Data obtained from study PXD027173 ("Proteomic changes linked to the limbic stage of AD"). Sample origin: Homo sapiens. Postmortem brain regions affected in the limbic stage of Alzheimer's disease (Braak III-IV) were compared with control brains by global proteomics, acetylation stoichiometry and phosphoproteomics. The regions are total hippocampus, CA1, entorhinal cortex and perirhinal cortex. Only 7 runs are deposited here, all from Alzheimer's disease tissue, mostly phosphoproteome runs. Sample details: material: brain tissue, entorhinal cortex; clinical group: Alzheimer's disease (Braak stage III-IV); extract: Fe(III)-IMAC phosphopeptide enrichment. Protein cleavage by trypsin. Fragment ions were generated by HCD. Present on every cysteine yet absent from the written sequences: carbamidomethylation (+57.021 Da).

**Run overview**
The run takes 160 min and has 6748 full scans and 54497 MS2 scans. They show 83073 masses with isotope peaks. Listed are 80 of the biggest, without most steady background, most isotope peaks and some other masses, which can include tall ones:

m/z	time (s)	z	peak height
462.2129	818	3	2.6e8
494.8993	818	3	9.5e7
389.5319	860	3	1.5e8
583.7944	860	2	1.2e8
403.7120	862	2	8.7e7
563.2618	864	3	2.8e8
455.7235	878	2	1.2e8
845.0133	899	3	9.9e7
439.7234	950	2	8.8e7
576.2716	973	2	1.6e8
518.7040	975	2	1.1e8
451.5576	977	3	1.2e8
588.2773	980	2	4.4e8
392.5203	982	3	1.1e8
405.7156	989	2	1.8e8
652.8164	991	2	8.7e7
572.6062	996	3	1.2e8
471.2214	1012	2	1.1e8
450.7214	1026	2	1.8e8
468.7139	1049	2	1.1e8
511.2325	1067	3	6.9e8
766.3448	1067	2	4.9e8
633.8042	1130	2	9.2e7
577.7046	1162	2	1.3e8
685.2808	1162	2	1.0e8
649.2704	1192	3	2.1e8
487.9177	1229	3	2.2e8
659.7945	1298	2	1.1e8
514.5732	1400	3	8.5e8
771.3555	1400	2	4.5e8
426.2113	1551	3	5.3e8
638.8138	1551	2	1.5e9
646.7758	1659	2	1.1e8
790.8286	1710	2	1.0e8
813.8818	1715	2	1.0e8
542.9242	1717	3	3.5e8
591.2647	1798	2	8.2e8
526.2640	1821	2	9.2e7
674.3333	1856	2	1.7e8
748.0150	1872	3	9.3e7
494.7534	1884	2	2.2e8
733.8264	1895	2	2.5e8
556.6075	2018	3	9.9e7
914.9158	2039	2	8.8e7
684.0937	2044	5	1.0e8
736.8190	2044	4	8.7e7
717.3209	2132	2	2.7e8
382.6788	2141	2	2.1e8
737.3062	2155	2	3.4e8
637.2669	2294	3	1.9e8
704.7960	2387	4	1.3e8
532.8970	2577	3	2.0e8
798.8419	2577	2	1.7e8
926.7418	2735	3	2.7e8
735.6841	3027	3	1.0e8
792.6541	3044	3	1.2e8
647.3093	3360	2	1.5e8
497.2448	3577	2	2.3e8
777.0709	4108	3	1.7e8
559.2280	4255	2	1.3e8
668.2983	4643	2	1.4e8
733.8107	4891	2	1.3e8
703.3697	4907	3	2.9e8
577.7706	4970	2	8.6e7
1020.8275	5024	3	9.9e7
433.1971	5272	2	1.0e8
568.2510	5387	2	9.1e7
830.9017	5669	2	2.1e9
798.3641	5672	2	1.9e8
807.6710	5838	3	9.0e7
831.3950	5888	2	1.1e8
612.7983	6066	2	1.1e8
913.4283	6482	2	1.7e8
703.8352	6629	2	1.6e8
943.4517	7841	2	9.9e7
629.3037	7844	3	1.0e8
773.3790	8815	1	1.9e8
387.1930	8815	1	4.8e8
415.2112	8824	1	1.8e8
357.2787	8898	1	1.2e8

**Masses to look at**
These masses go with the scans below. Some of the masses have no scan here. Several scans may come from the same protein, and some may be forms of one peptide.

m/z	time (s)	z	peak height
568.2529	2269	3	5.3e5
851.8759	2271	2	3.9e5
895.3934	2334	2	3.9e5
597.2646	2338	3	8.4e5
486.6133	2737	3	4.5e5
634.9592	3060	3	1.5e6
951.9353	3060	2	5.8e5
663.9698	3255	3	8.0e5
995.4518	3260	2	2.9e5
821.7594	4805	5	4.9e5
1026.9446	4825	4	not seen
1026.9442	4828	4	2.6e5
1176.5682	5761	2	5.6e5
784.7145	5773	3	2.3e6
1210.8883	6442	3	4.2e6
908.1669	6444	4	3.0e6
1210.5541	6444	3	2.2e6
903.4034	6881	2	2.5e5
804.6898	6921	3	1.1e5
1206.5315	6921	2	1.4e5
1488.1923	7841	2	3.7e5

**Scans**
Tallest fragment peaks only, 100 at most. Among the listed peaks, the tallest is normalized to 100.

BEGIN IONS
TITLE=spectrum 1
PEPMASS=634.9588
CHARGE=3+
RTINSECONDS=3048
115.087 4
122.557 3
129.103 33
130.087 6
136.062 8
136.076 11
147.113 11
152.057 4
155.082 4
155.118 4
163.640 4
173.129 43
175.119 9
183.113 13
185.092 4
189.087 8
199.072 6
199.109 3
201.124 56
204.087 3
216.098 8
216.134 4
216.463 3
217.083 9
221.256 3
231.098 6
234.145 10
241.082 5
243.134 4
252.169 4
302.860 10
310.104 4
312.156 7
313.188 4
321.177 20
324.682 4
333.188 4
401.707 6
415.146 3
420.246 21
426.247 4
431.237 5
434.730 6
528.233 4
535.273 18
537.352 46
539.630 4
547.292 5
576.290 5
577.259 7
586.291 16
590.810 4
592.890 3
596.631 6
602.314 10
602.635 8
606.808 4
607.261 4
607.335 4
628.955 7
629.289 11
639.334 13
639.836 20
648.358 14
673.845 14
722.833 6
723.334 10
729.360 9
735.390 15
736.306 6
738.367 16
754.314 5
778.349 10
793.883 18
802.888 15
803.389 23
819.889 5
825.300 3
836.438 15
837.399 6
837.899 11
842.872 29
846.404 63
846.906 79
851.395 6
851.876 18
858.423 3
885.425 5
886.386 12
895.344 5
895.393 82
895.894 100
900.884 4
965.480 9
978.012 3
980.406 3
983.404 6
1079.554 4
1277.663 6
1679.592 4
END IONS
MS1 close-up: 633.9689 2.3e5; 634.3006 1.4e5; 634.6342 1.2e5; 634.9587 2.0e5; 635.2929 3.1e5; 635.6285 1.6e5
Candidates, best first:
1. LSEES(ph)PSKETSLDVSSK: high
From: Microtubule-associated protein 1A (MAP1A, P78559)
Peaks accounted for: 147.11: y(1), 234.15: y(2), 321.18: y(3), 420.25: y(4), 535.27: y(5), 648.36: y(6), 324.68: y(6)++, 735.39: y(7), 836.44: y(8), 965.48: y(9), 547.29: y(10)++, 590.81: y(11)++, 1277.66: y(12), 639.33: y(12)++, 722.83: y(13)++, 851.88: y(15)++, 895.39: y(16)++, 201.12: b(2), 129.10: y(1)-H2O, 130.09: y(1)-NH3, 216.13: y(2)-H2O, 673.85: y(13)-H3PO4++, 738.37: y(14)-H3PO4++, 778.35: y(14)-H2O++, 802.89: y(15)-H3PO4++, 842.87: y(15)-H2O++, 846.40: y(16)-H3PO4++, 886.39: y(16)-H2O++, 183.11: b(2)-H2O, 312.16: b(3)-H2O, 528.23: b(5)-H3PO4, 173.13: a(2), 628.96: p-H2O+++, 629.29: p-NH3+++, 185.09: int PS, 189.09: int TS, 199.07: int SE-H2O, 217.08: int SE, 231.10: int ET, 313.19: int PSK, 639.84: y(12)++ 13C, 723.33: y(13)++ 13C, 803.39: y(15)-H3PO4++ 13C, 846.91: y(16)-H3PO4++ 13C, 895.89: y(16)++ 13C

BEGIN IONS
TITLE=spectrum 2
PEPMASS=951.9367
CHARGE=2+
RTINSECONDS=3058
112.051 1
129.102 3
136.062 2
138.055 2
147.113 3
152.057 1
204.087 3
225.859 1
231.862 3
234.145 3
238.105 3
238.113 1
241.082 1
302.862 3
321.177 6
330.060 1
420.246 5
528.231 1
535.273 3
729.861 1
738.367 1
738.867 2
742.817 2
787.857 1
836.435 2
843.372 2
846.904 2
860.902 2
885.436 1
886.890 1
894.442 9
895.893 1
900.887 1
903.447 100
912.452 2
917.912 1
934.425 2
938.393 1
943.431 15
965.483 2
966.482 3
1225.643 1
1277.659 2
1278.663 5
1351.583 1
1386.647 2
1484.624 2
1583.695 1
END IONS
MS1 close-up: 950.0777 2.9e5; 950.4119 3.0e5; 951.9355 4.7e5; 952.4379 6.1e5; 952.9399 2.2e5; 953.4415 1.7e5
Same neutral mass as scan 1, in a different charge state and at about the same time. Recurring here: scan 1's y(1), y(2), y(3), y(4), y(5), y(8), y(9) and y(12).
Candidates, best first:
1. LSEES(ph)PSKETSLDVSSK: high
From: Microtubule-associated protein 1A (MAP1A, P78559)
Peaks accounted for: 147.11: y(1), 234.15: y(2), 321.18: y(3), 420.25: y(4), 535.27: y(5), 836.44: y(8), 965.48: y(9), 1277.66: y(12), 938.39: b(8), 129.10: y(1)-H2O, 738.37: y(14)-H3PO4++, 528.23: b(5)-H3PO4

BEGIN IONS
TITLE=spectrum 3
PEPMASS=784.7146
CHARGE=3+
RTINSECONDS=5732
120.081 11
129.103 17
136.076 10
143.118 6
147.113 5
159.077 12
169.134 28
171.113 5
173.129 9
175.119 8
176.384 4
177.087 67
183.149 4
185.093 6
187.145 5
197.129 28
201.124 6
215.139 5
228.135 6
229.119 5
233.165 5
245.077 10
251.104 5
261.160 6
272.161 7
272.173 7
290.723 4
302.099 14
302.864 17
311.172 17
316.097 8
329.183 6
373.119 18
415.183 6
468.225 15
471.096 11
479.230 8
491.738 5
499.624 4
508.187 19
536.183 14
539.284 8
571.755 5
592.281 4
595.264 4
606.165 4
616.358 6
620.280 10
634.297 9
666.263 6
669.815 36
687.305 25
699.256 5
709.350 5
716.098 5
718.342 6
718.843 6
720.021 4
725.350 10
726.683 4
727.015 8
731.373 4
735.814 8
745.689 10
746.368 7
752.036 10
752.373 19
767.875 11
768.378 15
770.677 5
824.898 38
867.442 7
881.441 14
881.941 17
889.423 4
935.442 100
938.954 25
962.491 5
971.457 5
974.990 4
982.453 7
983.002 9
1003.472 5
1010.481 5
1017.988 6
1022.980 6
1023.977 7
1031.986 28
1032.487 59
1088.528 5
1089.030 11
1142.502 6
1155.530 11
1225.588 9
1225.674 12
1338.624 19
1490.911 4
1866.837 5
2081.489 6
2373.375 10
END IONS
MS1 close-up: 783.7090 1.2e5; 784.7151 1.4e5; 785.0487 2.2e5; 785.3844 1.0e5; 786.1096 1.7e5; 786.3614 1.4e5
Candidates, best first:
1. VPPPRS(ph)PQAQEAPVNIDEGLTG: high
From: Microtubule-associated protein 1A (MAP1A, P78559)
Peaks accounted for: 177.09: y(2), 197.13: b(2), 1010.48: b(9), 634.30: b(11)++, 1338.62: b(12), 669.82: b(12)++, 718.34: b(13)++, 767.88: b(14)++, 824.90: b(15)++, 881.44: b(16)++, 938.95: b(17)++, 1003.47: b(18)++, 1031.99: b(19)++, 1088.53: b(20)++, 159.08: y(2)-H2O, 272.16: y(3)-H2O, 329.18: y(4)-H2O, 616.36: b(6)-H3PO4, 983.00: b(19)-H3PO4++, 1022.98: b(19)-H2O++, 169.13: a(2), 302.10: int DEG, 311.17: int PVN, 415.18: int IDEG, 539.28: int PVNID, 718.84: b(13)++ 13C, 768.38: b(14)++ 13C, 881.94: b(16)++ 13C, 1032.49: b(19)++ 13C, 1089.03: b(20)++ 13C

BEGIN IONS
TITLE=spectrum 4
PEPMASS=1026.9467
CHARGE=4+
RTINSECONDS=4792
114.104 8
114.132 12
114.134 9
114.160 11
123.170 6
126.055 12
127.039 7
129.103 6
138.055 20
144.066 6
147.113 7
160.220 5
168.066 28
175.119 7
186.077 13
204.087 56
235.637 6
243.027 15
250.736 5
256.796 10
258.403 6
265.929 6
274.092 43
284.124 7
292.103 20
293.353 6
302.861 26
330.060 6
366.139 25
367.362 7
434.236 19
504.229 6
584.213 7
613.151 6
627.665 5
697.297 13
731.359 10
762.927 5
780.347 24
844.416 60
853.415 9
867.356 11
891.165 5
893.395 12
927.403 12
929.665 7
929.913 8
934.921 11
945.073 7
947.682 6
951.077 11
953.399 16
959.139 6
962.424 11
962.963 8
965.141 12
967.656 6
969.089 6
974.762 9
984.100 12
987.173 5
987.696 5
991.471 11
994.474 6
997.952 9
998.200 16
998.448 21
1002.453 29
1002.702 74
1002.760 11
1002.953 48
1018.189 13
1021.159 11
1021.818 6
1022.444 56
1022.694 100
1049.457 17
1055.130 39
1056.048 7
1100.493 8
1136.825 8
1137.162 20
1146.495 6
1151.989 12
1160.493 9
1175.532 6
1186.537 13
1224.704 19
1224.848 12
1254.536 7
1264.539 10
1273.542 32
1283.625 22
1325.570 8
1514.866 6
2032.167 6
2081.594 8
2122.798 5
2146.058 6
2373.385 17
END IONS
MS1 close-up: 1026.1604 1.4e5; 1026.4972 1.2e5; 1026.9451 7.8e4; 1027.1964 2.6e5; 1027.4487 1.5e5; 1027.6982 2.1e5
Candidates, best first:
1. EEMGHLMQAEDTSHHTAPMSVPEPHAATAS(ph)PPTDGTTR: medium
2. EEMGHLMQAEDTSHHTAPMSVPEPHAAT(ph)ASPPTDGTTR: very low
From: Microtubule-associated protein 1A (MAP1A, P78559)
Peaks accounted for, assuming the first: 175.12: y(1), 434.24: y(4), 844.42: y(8), 1254.54: y(12), 1325.57: y(13), 780.35: y(15)++, 893.40: y(17)++, 1100.49: y(21)++, 1186.54: y(23)++, 1136.83: y(32)+++, 929.67: y(35)++++, 962.42: y(36)++++, 584.21: b(5), 697.30: b(6), 867.36: b(15)++, 953.40: b(17)++, 1160.49: b(21)++, 1273.54: b(23)++, 927.40: b(25)+++, 951.08: b(26)+++, 974.76: b(27)+++, 731.36: y(15)-H3PO4++, 1151.99: b(21)-NH3++, 1264.54: b(23)-H2O++, 1002.45: p-H3PO4++++, 1022.44: p-H2O++++, 1022.69: p-NH3++++, 929.91: y(35)++++ 13C, 1002.70: p-H3PO4++++ 13C, 1002.95: p-H3PO4++++ 13C2, 1137.16: y(32)+++ 13C

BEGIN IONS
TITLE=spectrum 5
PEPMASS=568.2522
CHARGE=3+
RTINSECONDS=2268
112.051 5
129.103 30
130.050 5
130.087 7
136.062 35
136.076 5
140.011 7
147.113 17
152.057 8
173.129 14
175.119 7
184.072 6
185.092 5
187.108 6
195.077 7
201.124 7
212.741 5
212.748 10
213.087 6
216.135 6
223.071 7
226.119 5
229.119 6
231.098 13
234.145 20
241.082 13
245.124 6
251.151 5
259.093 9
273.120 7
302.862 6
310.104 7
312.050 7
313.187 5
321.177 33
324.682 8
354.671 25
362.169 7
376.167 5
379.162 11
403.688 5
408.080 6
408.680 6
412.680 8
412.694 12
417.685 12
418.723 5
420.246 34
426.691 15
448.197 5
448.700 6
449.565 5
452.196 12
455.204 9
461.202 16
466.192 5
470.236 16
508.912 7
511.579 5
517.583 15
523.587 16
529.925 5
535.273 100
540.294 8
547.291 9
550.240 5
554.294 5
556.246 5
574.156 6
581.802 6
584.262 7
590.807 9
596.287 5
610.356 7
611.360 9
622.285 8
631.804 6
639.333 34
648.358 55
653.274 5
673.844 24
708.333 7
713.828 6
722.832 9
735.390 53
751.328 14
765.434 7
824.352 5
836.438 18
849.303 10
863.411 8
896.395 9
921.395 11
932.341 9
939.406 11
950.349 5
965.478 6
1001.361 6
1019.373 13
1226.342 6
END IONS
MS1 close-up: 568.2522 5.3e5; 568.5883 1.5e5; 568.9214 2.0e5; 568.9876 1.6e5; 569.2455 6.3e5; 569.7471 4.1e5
Compared with scan 1, this peptide measures about 200.12 Da lighter. The peaks in common include that scan's y(6)++, y(7), y(8), y(9), y(10)++, y(11)++, y(12)++ and y(13)++.
Candidates, best first:
1. EES(ph)PSKETSLDVSSK: high
From: Microtubule-associated protein 1A (MAP1A, P78559)
Peaks accounted for: 147.11: y(1), 234.15: y(2), 321.18: y(3), 420.25: y(4), 535.27: y(5), 648.36: y(6), 324.68: y(6)++, 735.39: y(7), 836.44: y(8), 418.72: y(8)++, 965.48: y(9), 547.29: y(10)++, 590.81: y(11)++, 639.33: y(12)++, 722.83: y(13)++, 259.09: b(2), 129.10: y(1)-H2O, 130.09: y(1)-NH3, 216.14: y(2)-H2O, 581.80: y(11)-H2O++, 673.84: y(13)-H3PO4++, 713.83: y(13)-H2O++, 241.08: b(2)-H2O, 408.08: b(3)-H2O, 849.30: b(7)-H2O, 950.35: b(8)-H2O, 231.10: a(2), 173.13: int SL-CO, 185.09: int PS, 187.11: int VS, 201.12: int SL, 229.12: int LD, 313.19: int PSK

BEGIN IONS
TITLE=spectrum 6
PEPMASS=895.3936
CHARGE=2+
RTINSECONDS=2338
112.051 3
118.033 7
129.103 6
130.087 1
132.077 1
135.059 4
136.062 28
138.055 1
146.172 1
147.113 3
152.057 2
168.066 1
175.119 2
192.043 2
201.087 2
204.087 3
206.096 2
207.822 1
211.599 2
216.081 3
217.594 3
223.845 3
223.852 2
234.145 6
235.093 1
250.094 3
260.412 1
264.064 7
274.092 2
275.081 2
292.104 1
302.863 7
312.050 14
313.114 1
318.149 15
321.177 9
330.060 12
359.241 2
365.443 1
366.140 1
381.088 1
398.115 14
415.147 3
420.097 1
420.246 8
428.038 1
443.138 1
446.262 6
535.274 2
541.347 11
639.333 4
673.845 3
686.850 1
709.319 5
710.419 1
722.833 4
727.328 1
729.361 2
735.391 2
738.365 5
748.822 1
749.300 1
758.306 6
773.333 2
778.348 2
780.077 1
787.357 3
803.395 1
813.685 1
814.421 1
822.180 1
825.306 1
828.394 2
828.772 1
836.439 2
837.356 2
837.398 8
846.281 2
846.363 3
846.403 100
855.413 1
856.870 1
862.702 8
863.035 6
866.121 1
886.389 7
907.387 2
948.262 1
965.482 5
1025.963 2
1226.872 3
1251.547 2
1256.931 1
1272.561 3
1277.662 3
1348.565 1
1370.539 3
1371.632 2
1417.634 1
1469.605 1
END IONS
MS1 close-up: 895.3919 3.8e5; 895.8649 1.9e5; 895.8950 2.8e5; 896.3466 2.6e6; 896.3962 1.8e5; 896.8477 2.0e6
Compared with scan 5, the neutral mass is about 87.04 Da heavier. Recurring here: scan 5's y(3), y(4), y(5), y(7), y(8), y(9), y(12)++ and y(13)++.
Candidates, best first:
1. SEES(ph)PSKETSLDVSSK: high
From: Microtubule-associated protein 1A (MAP1A, P78559)
Peaks accounted for: 147.11: y(1), 234.15: y(2), 321.18: y(3), 420.25: y(4), 535.27: y(5), 735.39: y(7), 836.44: y(8), 965.48: y(9), 1277.66: y(12), 639.33: y(12)++, 722.83: y(13)++, 787.36: y(14)++, 825.31: b(7), 1370.54: b(12), 1469.61: b(13), 129.10: y(1)-H2O, 130.09: y(1)-NH3, 673.85: y(13)-H3PO4++, 738.37: y(14)-H3PO4++, 778.35: y(14)-H2O++, 415.15: b(4)-H3PO4, 727.33: b(7)-H3PO4, 1272.56: b(12)-H3PO4, 1371.63: b(13)-H3PO4, 846.40: p-H3PO4++, 886.39: p-H2O++

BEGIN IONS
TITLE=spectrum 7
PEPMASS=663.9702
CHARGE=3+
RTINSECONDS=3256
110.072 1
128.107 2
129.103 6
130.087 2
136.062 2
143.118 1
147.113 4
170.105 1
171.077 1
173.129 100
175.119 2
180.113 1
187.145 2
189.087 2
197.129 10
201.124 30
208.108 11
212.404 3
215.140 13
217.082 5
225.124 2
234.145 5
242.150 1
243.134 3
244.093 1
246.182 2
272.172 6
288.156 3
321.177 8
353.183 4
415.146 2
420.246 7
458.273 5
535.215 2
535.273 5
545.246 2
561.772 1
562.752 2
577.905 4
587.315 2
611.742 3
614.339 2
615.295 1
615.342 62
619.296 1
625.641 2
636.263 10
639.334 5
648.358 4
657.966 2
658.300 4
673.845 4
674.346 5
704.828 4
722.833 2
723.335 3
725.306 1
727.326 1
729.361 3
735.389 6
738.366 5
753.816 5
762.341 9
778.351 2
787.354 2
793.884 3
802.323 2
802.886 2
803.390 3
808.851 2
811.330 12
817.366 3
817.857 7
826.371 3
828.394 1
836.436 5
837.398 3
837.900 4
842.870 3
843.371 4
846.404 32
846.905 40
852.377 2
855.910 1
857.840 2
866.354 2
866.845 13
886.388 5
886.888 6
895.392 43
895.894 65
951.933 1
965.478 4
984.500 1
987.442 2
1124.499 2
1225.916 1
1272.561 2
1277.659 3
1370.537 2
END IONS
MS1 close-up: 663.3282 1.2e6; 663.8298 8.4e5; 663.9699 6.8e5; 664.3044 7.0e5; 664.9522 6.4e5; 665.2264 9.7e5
Relative to scan 2, the neutral mass is about 87.03 Da heavier. Shared peaks include that scan's y(1), y(2), y(3), y(4), y(5), y(8), y(9) and y(12).
Candidates, best first:
1. SLSEES(ph)PSKETSLDVSSK: high
From: Microtubule-associated protein 1A (MAP1A, P78559)
Peaks accounted for: 147.11: y(1), 234.15: y(2), 321.18: y(3), 420.25: y(4), 535.27: y(5), 648.36: y(6), 735.39: y(7), 836.44: y(8), 965.48: y(9), 1277.66: y(12), 639.33: y(12)++, 722.83: y(13)++, 787.35: y(14)++, 895.39: y(16)++, 951.93: y(17)++, 201.12: b(2), 288.16: b(3), 129.10: y(1)-H2O, 130.09: y(1)-NH3, 673.85: y(13)-H3PO4++, 738.37: y(14)-H3PO4++, 778.35: y(14)-H2O++, 802.89: y(15)-H3PO4++, 842.87: y(15)-H2O++, 846.40: y(16)-H3PO4++, 886.39: y(16)-H2O++, 173.13: a(2), 657.97: p-H2O+++, 658.30: p-NH3+++, 171.08: int TS-H2O, 189.09: int TS, 217.08: int SE, 674.35: y(13)-H3PO4++ 13C, 723.34: y(13)++ 13C, 803.39: y(15)-H3PO4++ 13C, 843.37: y(15)-H2O++ 13C, 846.91: y(16)-H3PO4++ 13C, 886.89: y(16)-H2O++ 13C, 895.89: y(16)++ 13C

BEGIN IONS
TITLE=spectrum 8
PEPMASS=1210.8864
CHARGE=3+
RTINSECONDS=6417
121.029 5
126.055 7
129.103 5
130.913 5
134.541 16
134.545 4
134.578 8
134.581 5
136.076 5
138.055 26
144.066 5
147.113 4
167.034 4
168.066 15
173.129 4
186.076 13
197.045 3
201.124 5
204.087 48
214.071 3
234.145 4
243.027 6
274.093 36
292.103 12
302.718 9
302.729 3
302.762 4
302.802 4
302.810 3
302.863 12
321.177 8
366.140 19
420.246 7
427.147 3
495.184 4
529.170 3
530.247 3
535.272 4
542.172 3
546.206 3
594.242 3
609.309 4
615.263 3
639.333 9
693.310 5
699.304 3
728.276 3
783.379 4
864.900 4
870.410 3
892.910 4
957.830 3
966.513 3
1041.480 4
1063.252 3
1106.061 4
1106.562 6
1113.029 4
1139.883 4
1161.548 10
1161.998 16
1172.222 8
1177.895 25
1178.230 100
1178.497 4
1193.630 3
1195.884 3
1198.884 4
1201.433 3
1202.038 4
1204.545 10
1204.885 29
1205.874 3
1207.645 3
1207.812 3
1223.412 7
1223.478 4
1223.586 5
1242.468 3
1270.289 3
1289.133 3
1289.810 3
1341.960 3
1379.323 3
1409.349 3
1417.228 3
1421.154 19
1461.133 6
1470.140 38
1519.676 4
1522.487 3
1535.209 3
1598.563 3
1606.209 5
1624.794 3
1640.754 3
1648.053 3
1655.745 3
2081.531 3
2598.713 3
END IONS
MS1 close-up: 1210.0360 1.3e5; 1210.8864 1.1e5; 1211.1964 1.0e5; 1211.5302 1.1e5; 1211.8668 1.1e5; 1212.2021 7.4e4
Candidates, best first:
1. DRWPEVSPEDTQSLSLSEES(ph)PSKETSLDVSSK with an M+1 precursor: low
2. DRWPEVSPEDTQSLSLS(ph)EESPSKETSLDVSSK with an M+1 precursor: very low
3. DRWPEVSPEDTQSLS(ph)LSEESPSKETSLDVSSK with an M+1 precursor: very low
From: Microtubule-associated protein 1A (MAP1A, P78559), if the peptide is right
Peaks accounted for, assuming the first: 147.11: y(1), 234.15: y(2), 321.18: y(3), 420.25: y(4), 535.27: y(5), 639.33: y(12)++, 783.38: b(6), 870.41: b(7), 1640.75: b(14), 129.10: y(1)-H2O, 1177.90: p-H3PO4+++, 1204.55: p-H2O+++, 1204.89: p-NH3+++, 1178.23: p-H3PO4+++ 13C

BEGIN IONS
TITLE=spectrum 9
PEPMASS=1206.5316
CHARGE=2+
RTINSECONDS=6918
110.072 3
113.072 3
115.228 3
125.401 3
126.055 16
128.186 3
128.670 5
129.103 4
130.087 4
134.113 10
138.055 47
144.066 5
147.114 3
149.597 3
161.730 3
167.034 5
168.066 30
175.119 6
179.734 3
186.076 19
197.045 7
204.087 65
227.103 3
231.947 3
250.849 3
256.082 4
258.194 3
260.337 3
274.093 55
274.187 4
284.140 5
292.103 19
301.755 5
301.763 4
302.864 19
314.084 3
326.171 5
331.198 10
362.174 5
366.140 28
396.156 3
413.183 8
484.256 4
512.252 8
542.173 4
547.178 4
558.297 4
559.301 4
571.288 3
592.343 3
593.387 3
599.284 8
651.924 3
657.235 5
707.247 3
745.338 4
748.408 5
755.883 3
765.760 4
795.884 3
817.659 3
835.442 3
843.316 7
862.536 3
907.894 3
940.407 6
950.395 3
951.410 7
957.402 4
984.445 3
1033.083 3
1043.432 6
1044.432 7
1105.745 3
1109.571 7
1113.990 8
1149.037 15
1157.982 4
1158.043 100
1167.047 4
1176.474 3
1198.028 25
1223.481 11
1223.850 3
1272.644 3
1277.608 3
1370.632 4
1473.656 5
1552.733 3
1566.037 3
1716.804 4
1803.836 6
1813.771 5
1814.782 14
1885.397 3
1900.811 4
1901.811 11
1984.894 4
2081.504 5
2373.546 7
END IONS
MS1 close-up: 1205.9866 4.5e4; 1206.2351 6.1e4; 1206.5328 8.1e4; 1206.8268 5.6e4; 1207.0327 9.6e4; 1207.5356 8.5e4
Candidates, best first:
1. WPEVSPEDTQSLSLSEES(ph)PSK: fairly high
2. WPEVSPEDTQSLSLS(ph)EESPSK: very low
From: Microtubule-associated protein 1A (MAP1A, P78559)
Peaks accounted for, assuming the first: 147.11: y(1), 331.20: y(3), 843.32: y(7), 1043.43: y(9), 1813.77: y(16), 1900.81: y(17), 284.14: b(2), 413.18: b(3), 512.25: b(4), 599.28: b(5), 940.41: b(8), 129.10: y(1)-H2O, 130.09: y(1)-NH3, 745.34: y(7)-H3PO4, 1552.73: b(14)-NH3, 484.26: a(4), 571.29: a(5), 1198.03: p-NH3++, 1044.43: y(9) 13C

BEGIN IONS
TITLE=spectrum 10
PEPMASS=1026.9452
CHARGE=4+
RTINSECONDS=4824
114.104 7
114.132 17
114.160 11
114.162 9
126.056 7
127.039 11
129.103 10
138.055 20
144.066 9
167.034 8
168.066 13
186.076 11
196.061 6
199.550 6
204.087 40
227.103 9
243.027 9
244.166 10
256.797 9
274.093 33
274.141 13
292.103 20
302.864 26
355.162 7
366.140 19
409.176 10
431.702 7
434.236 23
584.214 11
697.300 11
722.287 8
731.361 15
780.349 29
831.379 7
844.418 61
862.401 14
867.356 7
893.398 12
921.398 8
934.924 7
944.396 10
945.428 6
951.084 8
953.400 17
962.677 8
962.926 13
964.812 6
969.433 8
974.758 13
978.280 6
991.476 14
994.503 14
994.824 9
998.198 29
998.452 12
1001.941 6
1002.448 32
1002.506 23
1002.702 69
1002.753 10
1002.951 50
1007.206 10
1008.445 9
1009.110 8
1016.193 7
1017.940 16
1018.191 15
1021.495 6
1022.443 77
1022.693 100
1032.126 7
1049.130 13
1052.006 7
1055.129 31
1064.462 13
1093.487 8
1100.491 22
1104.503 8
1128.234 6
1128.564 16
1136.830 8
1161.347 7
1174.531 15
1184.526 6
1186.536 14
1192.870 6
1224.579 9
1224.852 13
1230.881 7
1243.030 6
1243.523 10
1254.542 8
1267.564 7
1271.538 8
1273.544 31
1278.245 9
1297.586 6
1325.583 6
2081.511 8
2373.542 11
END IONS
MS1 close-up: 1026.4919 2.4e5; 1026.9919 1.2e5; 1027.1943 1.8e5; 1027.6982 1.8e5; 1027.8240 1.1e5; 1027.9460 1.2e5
Candidates, best first:
1. EEMGHLMQAEDTSHHTAPMSVPEPHAATAS(ph)PPTDGTTR: low
2. EEMGHLMQAEDTSHHTAPMSVPEPHAAT(ph)ASPPTDGTTR: very low
From: Microtubule-associated protein 1A (MAP1A, P78559)
Peaks accounted for, assuming the first: 434.24: y(4), 844.42: y(8), 1254.54: y(12), 1325.58: y(13), 780.35: y(15)++, 893.40: y(17)++, 1100.49: y(21)++, 1186.54: y(23)++, 945.43: y(27)+++, 1136.83: y(32)+++, 1174.53: y(33)+++, 584.21: b(5), 697.30: b(6), 867.36: b(15)++, 953.40: b(17)++, 1273.54: b(23)++, 951.08: b(26)+++, 974.76: b(27)+++, 1008.45: b(28)+++, 1032.13: b(29)+++, 1243.52: b(35)+++, 731.36: y(15)-H3PO4++, 944.40: b(17)-H2O++, 1002.45: p-H3PO4++++, 1022.44: p-H2O++++, 1022.69: p-NH3++++, 1002.70: p-H3PO4++++ 13C, 1002.95: p-H3PO4++++ 13C2

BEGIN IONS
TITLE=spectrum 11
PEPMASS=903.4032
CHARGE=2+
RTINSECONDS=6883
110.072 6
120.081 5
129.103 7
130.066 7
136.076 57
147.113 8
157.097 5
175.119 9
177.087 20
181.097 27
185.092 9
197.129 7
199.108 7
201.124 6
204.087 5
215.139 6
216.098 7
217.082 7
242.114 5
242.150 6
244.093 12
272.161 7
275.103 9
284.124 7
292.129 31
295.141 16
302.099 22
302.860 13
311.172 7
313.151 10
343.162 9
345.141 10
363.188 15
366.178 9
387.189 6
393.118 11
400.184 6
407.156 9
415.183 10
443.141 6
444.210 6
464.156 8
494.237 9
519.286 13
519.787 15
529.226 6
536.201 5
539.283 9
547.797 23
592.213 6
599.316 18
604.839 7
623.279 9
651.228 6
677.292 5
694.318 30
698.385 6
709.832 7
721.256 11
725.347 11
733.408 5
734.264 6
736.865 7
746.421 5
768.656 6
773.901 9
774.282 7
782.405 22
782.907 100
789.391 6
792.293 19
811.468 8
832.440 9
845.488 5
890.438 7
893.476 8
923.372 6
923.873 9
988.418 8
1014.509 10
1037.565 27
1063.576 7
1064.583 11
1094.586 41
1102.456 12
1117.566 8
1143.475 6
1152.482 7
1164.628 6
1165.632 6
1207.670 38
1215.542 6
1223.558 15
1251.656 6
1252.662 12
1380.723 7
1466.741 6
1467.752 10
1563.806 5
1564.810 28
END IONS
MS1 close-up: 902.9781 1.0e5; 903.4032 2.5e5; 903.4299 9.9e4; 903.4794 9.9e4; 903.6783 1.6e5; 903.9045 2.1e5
Relative to scan 3, the neutral mass is about 546.33 Da lighter. Shared peaks include that scan's y(2). Moved by the same mass: that scan's b(9) to 464.16 (b(4) here), b(12) to 792.29 (b(7) here).
Candidates, best first:
1. S(ph)PQAQEAPVNIDEGLTG: high
From: Microtubule-associated protein 1A (MAP1A, P78559)
Peaks accounted for: 177.09: y(2), 1014.51: y(10), 393.12: b(3), 464.16: b(4), 592.21: b(5), 721.26: b(6), 792.29: b(7), 988.42: b(9), 1102.46: b(10), 1215.54: b(11), 272.16: y(3)-H2O, 295.14: b(3)-H3PO4, 366.18: b(4)-H3PO4, 494.24: b(5)-H3PO4, 623.28: b(6)-H3PO4, 694.32: b(7)-H3PO4, 774.28: b(7)-H2O, 890.44: b(9)-H3PO4, 1117.57: b(11)-H3PO4

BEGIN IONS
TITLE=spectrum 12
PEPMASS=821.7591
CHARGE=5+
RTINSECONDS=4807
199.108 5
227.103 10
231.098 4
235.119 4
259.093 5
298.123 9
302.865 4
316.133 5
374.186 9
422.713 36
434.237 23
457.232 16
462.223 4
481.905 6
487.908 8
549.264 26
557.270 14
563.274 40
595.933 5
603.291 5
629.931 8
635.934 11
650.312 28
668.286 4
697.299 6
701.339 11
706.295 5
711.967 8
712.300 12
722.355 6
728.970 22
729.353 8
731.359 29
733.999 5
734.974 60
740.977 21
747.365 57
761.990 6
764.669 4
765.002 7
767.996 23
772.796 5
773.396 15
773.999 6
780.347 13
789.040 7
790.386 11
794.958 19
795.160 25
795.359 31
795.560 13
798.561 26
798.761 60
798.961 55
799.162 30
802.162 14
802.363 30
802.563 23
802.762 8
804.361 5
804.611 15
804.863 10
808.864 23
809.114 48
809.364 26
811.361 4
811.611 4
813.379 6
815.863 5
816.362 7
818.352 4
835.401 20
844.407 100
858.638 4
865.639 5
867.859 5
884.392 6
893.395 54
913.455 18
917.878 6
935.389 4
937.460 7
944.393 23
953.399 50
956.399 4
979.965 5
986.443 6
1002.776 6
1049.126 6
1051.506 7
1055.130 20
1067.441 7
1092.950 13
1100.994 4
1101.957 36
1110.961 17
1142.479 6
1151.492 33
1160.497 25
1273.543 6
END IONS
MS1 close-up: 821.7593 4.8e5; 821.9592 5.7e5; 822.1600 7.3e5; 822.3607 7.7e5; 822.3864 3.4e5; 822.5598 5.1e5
Candidates, best first:
1. EEMGHLMQAEDTSHHTAPMSVPEPHAATAS(ph)PPTDGTTR: fairly high
From: Microtubule-associated protein 1A (MAP1A, P78559)
Peaks accounted for: 434.24: y(4), 549.26: y(5), 650.31: y(6), 747.37: y(7), 374.19: y(7)++, 422.71: y(8)++, 780.35: y(15)++, 893.40: y(17)++, 595.93: y(17)+++, 986.44: y(19)++, 734.00: y(21)+++, 259.09: b(2), 697.30: b(6), 956.40: b(8), 917.88: b(16)++, 953.40: b(17)++, 635.93: b(17)+++, 668.29: b(18)+++, 1067.44: b(19)++, 711.97: b(19)+++, 1110.96: b(20)++, 740.98: b(20)+++, 1160.50: b(21)++, 774.00: b(21)+++, 1273.54: b(23)++, 729.35: y(7)-H2O, 731.36: y(15)-H3PO4++, 884.39: y(17)-H2O++, 937.46: y(19)-H3PO4++, 1051.51: y(21)-H3PO4++, 944.39: b(17)-H2O++, 1101.96: b(20)-H2O++, 1151.49: b(21)-H2O++, 231.10: a(2), 802.16: p-H3PO4^5, 818.35: p-NH3^5, 199.11: int PT, 227.10: int PE, 235.12: int PH, 298.12: int PMS-H2O, 316.13: int PMS, 603.29: int PEPHAA, 712.30: b(19)+++ 13C, 802.36: p-H3PO4^5 13C, 802.56: p-H3PO4^5 13C2, 802.76: p-H3PO4^5 13C3

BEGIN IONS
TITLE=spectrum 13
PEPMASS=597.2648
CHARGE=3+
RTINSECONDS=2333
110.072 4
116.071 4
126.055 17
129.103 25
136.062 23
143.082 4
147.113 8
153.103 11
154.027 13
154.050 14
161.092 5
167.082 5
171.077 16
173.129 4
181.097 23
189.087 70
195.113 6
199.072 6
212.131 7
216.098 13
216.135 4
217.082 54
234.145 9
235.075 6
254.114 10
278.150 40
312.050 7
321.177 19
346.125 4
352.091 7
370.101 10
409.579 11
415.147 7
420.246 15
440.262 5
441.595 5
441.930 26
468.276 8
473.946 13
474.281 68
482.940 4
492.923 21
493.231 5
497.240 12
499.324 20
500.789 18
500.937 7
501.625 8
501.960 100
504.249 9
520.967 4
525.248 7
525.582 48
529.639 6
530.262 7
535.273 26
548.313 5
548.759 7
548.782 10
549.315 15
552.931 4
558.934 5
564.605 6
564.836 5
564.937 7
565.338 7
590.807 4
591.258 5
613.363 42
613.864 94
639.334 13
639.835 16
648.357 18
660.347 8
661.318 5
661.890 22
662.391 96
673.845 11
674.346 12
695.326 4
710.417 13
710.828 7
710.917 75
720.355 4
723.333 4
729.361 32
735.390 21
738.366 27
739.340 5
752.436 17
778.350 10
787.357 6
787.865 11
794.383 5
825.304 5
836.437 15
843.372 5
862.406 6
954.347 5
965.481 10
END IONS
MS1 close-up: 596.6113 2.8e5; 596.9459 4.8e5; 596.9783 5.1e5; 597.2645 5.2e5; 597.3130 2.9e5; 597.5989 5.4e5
Same neutral mass as scan 6, in a different charge state and at about the same time. Shared peaks include scan 6's y(3), y(4), y(5), y(7), y(8), y(9), y(12)++ and y(14)++.
Candidates, best first:
1. SEES(ph)PSKETSLDVSSK: high
From: Microtubule-associated protein 1A (MAP1A, P78559)
Peaks accounted for: 147.11: y(1), 234.15: y(2), 321.18: y(3), 161.09: y(3)++, 420.25: y(4), 535.27: y(5), 648.36: y(6), 735.39: y(7), 836.44: y(8), 965.48: y(9), 590.81: y(11)++, 639.33: y(12)++, 787.36: y(14)++, 217.08: b(2), 346.13: b(3), 825.30: b(7), 954.35: b(8), 129.10: y(1)-H2O, 216.14: y(2)-H2O, 673.85: y(13)-H3PO4++, 738.37: y(14)-H3PO4++, 778.35: y(14)-H2O++, 199.07: b(2)-H2O, 415.15: b(4)-H3PO4, 189.09: a(2), 564.61: p-H3PO4+++, 591.26: p-H2O+++, 352.09: int S(ph)PS, 564.94: p-H3PO4+++ 13C, 639.84: y(12)++ 13C, 674.35: y(13)-H3PO4++ 13C

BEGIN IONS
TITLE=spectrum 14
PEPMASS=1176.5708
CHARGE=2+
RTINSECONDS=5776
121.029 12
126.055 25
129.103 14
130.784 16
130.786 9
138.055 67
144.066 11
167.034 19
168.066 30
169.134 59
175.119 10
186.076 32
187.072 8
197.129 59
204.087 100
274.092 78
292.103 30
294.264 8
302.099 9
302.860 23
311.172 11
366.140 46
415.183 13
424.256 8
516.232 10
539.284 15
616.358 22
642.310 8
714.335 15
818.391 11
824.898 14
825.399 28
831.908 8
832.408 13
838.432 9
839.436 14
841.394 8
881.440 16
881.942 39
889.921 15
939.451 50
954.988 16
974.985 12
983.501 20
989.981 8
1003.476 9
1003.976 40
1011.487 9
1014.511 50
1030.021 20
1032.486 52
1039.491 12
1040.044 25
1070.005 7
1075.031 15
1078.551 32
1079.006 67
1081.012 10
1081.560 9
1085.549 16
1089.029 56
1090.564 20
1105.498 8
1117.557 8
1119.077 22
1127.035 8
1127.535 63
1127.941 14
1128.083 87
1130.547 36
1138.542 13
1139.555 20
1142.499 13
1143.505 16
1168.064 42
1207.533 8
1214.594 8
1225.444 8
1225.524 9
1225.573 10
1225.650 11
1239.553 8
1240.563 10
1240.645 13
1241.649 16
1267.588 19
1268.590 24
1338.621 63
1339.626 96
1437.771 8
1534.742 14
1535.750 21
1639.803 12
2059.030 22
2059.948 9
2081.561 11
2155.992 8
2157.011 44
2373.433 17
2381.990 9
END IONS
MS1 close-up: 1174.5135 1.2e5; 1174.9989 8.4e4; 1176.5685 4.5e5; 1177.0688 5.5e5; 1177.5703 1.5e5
Same neutral mass as scan 3, at another charge. Recurring here: that scan's b(2), b(12), b(15)++, b(16)++ and b(18)++.
Candidates, best first:
1. VPPPRS(ph)PQAQEAPVNIDEGLTG: high
From: Microtubule-associated protein 1A (MAP1A, P78559)
Peaks accounted for: 818.39: y(8), 1014.51: y(10), 1085.55: y(11), 1214.59: y(12), 2155.99: y(20), 1127.04: y(21)++, 197.13: b(2), 714.34: b(6), 939.45: b(8), 1138.54: b(10), 1267.59: b(11), 1338.62: b(12), 1534.74: b(14), 824.90: b(15)++, 881.44: b(16)++, 1003.48: b(18)++, 616.36: b(6)-H3PO4, 1240.65: b(12)-H3PO4, 1130.55: b(21)-NH3++, 169.13: a(2), 1168.06: p-NH3++, 302.10: int DEG, 311.17: int PVN, 415.18: int IDEG, 424.26: int PVNI, 539.28: int PVNID, 1241.65: b(12)-H3PO4 13C, 1268.59: b(11) 13C, 1339.63: b(12) 13C, 1535.75: b(14) 13C

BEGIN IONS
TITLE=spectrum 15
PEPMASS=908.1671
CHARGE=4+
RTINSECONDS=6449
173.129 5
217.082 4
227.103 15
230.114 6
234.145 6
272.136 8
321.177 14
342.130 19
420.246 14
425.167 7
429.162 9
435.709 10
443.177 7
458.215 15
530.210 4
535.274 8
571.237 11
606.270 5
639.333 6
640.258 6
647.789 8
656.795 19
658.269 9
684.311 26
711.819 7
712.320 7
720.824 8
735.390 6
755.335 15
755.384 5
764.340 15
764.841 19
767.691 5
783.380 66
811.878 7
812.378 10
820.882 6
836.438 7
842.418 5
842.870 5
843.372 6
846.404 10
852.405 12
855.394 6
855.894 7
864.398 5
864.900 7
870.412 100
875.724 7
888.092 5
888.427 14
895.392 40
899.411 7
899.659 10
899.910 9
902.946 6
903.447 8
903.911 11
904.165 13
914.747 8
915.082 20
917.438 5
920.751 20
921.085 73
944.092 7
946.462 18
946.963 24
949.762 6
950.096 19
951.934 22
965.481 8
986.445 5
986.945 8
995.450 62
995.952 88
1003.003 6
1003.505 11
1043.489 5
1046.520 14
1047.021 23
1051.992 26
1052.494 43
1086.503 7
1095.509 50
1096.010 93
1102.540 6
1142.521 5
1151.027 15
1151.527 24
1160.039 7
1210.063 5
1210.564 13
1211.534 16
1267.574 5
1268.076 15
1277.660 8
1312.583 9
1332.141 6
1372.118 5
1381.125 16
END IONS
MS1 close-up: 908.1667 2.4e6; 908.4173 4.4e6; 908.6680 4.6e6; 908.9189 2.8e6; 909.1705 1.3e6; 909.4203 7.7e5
Against scan 7, the neutral mass is about 1639.75 Da heavier. The peaks in common include that scan's y(5), y(7), y(8), y(9), y(12), y(12)++, y(16)++ and y(17)++.
Candidates, best first:
1. DRWPEVSPEDTQSLSLSEES(ph)PSKETSLDVSSK: fairly high
2. DRWPEVSPEDTQSLSLS(ph)EESPSKETSLDVSSK: very low
From: Microtubule-associated protein 1A (MAP1A, P78559)
Peaks accounted for, assuming the first: 234.15: y(2), 321.18: y(3), 420.25: y(4), 535.27: y(5), 735.39: y(7), 836.44: y(8), 965.48: y(9), 1277.66: y(12), 639.33: y(12)++, 895.39: y(16)++, 951.93: y(17)++, 995.45: y(18)++, 1051.99: y(19)++, 1095.51: y(20)++, 1210.06: y(22)++, 1267.57: y(23)++, 920.75: y(25)+++, 949.76: y(26)+++, 272.14: b(2), 458.22: b(3), 684.31: b(5), 783.38: b(6), 870.41: b(7), 435.71: b(7)++, 1211.53: b(10), 606.27: b(10)++, 1312.58: b(11), 656.80: b(11)++, 720.82: b(12)++, 764.34: b(13)++, 820.88: b(14)++, 864.40: b(15)++, 842.87: y(15)-H2O++, 846.40: y(16)-H3PO4++, 902.95: y(17)-H3PO4++, 946.46: y(18)-H3PO4++, 986.45: y(18)-H2O++, 986.95: y(18)-NH3++, 1003.00: y(19)-H3PO4++, 1046.52: y(20)-H3PO4++, 1086.50: y(20)-H2O++, 1151.03: y(21)-NH3++, 1372.12: y(25)-NH3++, 852.41: b(7)-H2O, 647.79: b(11)-H2O++, 711.82: b(12)-H2O++, 755.34: b(13)-H2O++, 811.88: b(14)-H2O++, 855.39: b(15)-H2O++, 755.38: a(6), 842.42: a(7), 903.91: p-NH3++++, 217.08: int DT, 227.10: int PE, 230.11: int TQ, 342.13: int PED, 429.16: int SPED, 443.18: int PEDT, 571.24: int PEDTQ, 658.27: int PEDTQS, 712.32: b(12)-H2O++ 13C, 764.84: b(13)++ 13C, 812.38: b(14)-H2O++ 13C, 843.37: y(15)-H2O++ 13C, 855.89: b(15)-H2O++ 13C, 864.90: b(15)++ 13C, 903.45: y(17)-H3PO4++ 13C, 904.17: p-NH3++++ 13C, 946.96: y(18)-H3PO4++ 13C, 950.10: y(26)+++ 13C, 995.95: y(18)++ 13C, 1003.51: y(19)-H3PO4++ 13C, 1047.02: y(20)-H3PO4++ 13C, 1052.49: y(19)++ 13C, 1096.01: y(20)++ 13C, 1151.53: y(21)-NH3++ 13C, 1210.56: y(22)++ 13C, 1268.08: y(23)++ 13C

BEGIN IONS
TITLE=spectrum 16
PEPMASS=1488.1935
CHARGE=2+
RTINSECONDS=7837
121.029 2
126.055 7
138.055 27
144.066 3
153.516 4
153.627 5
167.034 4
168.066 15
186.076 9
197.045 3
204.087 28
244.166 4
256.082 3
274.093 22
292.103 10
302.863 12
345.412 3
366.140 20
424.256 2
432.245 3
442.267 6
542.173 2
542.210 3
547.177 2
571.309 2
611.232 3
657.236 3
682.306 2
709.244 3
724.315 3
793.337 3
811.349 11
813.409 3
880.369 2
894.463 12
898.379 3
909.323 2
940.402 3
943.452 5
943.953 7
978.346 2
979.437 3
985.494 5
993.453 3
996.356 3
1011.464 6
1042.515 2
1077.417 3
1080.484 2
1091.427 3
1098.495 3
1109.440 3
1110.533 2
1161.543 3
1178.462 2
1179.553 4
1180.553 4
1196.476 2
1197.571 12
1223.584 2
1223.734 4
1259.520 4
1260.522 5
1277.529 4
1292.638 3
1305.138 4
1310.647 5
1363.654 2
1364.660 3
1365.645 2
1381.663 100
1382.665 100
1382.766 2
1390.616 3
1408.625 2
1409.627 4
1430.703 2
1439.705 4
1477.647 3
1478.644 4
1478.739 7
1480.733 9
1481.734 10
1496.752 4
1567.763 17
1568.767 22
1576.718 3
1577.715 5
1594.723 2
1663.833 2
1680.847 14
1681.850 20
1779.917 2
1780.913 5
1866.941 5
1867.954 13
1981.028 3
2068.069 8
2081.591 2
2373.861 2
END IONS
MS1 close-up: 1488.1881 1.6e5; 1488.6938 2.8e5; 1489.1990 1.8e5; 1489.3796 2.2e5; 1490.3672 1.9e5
Candidates, best first:
1. S(ph)LSPEDAESLSVLSVPSPDTANQEPTPK: low
2. SLS(ph)PEDAESLSVLSVPSPDTANQEPTPK: low
From: Microtubule-associated protein 1A (MAP1A, P78559)
Peaks accounted for, assuming the first: 244.17: y(2), 442.27: y(4), 571.31: y(5), 813.41: y(7), 985.49: y(9), 1197.57: y(11), 1381.66: y(13), 1480.73: y(14), 1567.76: y(15), 1680.85: y(16), 1779.92: y(17), 1866.94: y(18), 709.24: b(6), 909.32: b(8), 996.36: b(9), 1109.44: b(10), 1196.48: b(11), 1408.63: b(13), 1594.72: b(15), 424.26: y(4)-H2O, 1180.55: y(11)-NH3, 1363.65: y(13)-H2O, 1663.83: y(16)-NH3, 682.31: b(7)-H3PO4, 811.35: b(8)-H3PO4, 898.38: b(9)-H3PO4, 978.35: b(9)-H2O, 1011.46: b(10)-H3PO4, 1091.43: b(10)-H2O, 1098.50: b(11)-H3PO4, 1178.46: b(11)-H2O, 1277.53: b(12)-H2O, 1310.65: b(13)-H3PO4, 1390.62: b(13)-H2O, 1477.65: b(14)-H2O, 1496.75: b(15)-H3PO4, 1576.72: b(15)-H2O, 542.21: int PEDAE, 1364.66: y(13)-H2O 13C, 1382.67: y(13) 13C, 1478.64: b(14)-H2O 13C, 1481.73: y(14) 13C, 1568.77: y(15) 13C, 1577.72: b(15)-H2O 13C, 1681.85: y(16) 13C

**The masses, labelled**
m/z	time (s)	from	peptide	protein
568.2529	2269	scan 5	EES(ph)PSKETSLDVSSK	MAP1A
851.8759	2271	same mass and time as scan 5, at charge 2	EES(ph)PSKETSLDVSSK	MAP1A
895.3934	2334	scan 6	SEES(ph)PSKETSLDVSSK	MAP1A
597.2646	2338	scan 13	SEES(ph)PSKETSLDVSSK	MAP1A
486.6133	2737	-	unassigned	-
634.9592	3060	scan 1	LSEES(ph)PSKETSLDVSSK	MAP1A
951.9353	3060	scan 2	LSEES(ph)PSKETSLDVSSK	MAP1A
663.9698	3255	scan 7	SLSEES(ph)PSKETSLDVSSK	MAP1A
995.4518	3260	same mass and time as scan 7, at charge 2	SLSEES(ph)PSKETSLDVSSK	MAP1A
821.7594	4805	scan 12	EEMGHLMQAEDTSHHTAPMSVPEPHAATAS(ph)PPTDGTTR	MAP1A
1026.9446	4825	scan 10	EEMGHLMQAEDTSHHTAPMSVPEPHAATAS(ph)PPTDGTTR (site uncertain)	MAP1A
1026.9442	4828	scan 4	EEMGHLMQAEDTSHHTAPMSVPEPHAATAS(ph)PPTDGTTR (site uncertain)	MAP1A
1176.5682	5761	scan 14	VPPPRS(ph)PQAQEAPVNIDEGLTG	MAP1A
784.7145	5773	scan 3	VPPPRS(ph)PQAQEAPVNIDEGLTG	MAP1A
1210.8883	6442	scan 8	DRWPEVSPEDTQSLSLSEES(ph)PSKETSLDVSSK with an M+1 precursor (uncertain)	MAP1A, if the peptide is right
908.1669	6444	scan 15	DRWPEVSPEDTQSLSLSEES(ph)PSKETSLDVSSK (site uncertain)	MAP1A
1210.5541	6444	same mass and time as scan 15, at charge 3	DRWPEVSPEDTQSLSLSEES(ph)PSKETSLDVSSK (site uncertain)	MAP1A
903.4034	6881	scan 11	S(ph)PQAQEAPVNIDEGLTG	MAP1A
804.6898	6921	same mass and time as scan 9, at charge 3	WPEVSPEDTQSLSLSEES(ph)PSK (site uncertain)	MAP1A
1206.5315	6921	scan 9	WPEVSPEDTQSLSLSEES(ph)PSK (site uncertain)	MAP1A
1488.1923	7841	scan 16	S(ph)LSPEDAESLSVLSVPSPDTANQEPTPK (site uncertain)	MAP1A

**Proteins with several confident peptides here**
- Scans 1, 2, 3, 4, 5, 6, 7, 9, 10, 11, 12, 13, 14, 15 and 16: 10 peptides of Microtubule-associated protein 1A (MAP1A, P78559). These scans cover residues 1064-1085, 1144-1171, 1184-1215 and 1235-1272 of its 2803 residues. Scan 8 may belong here too.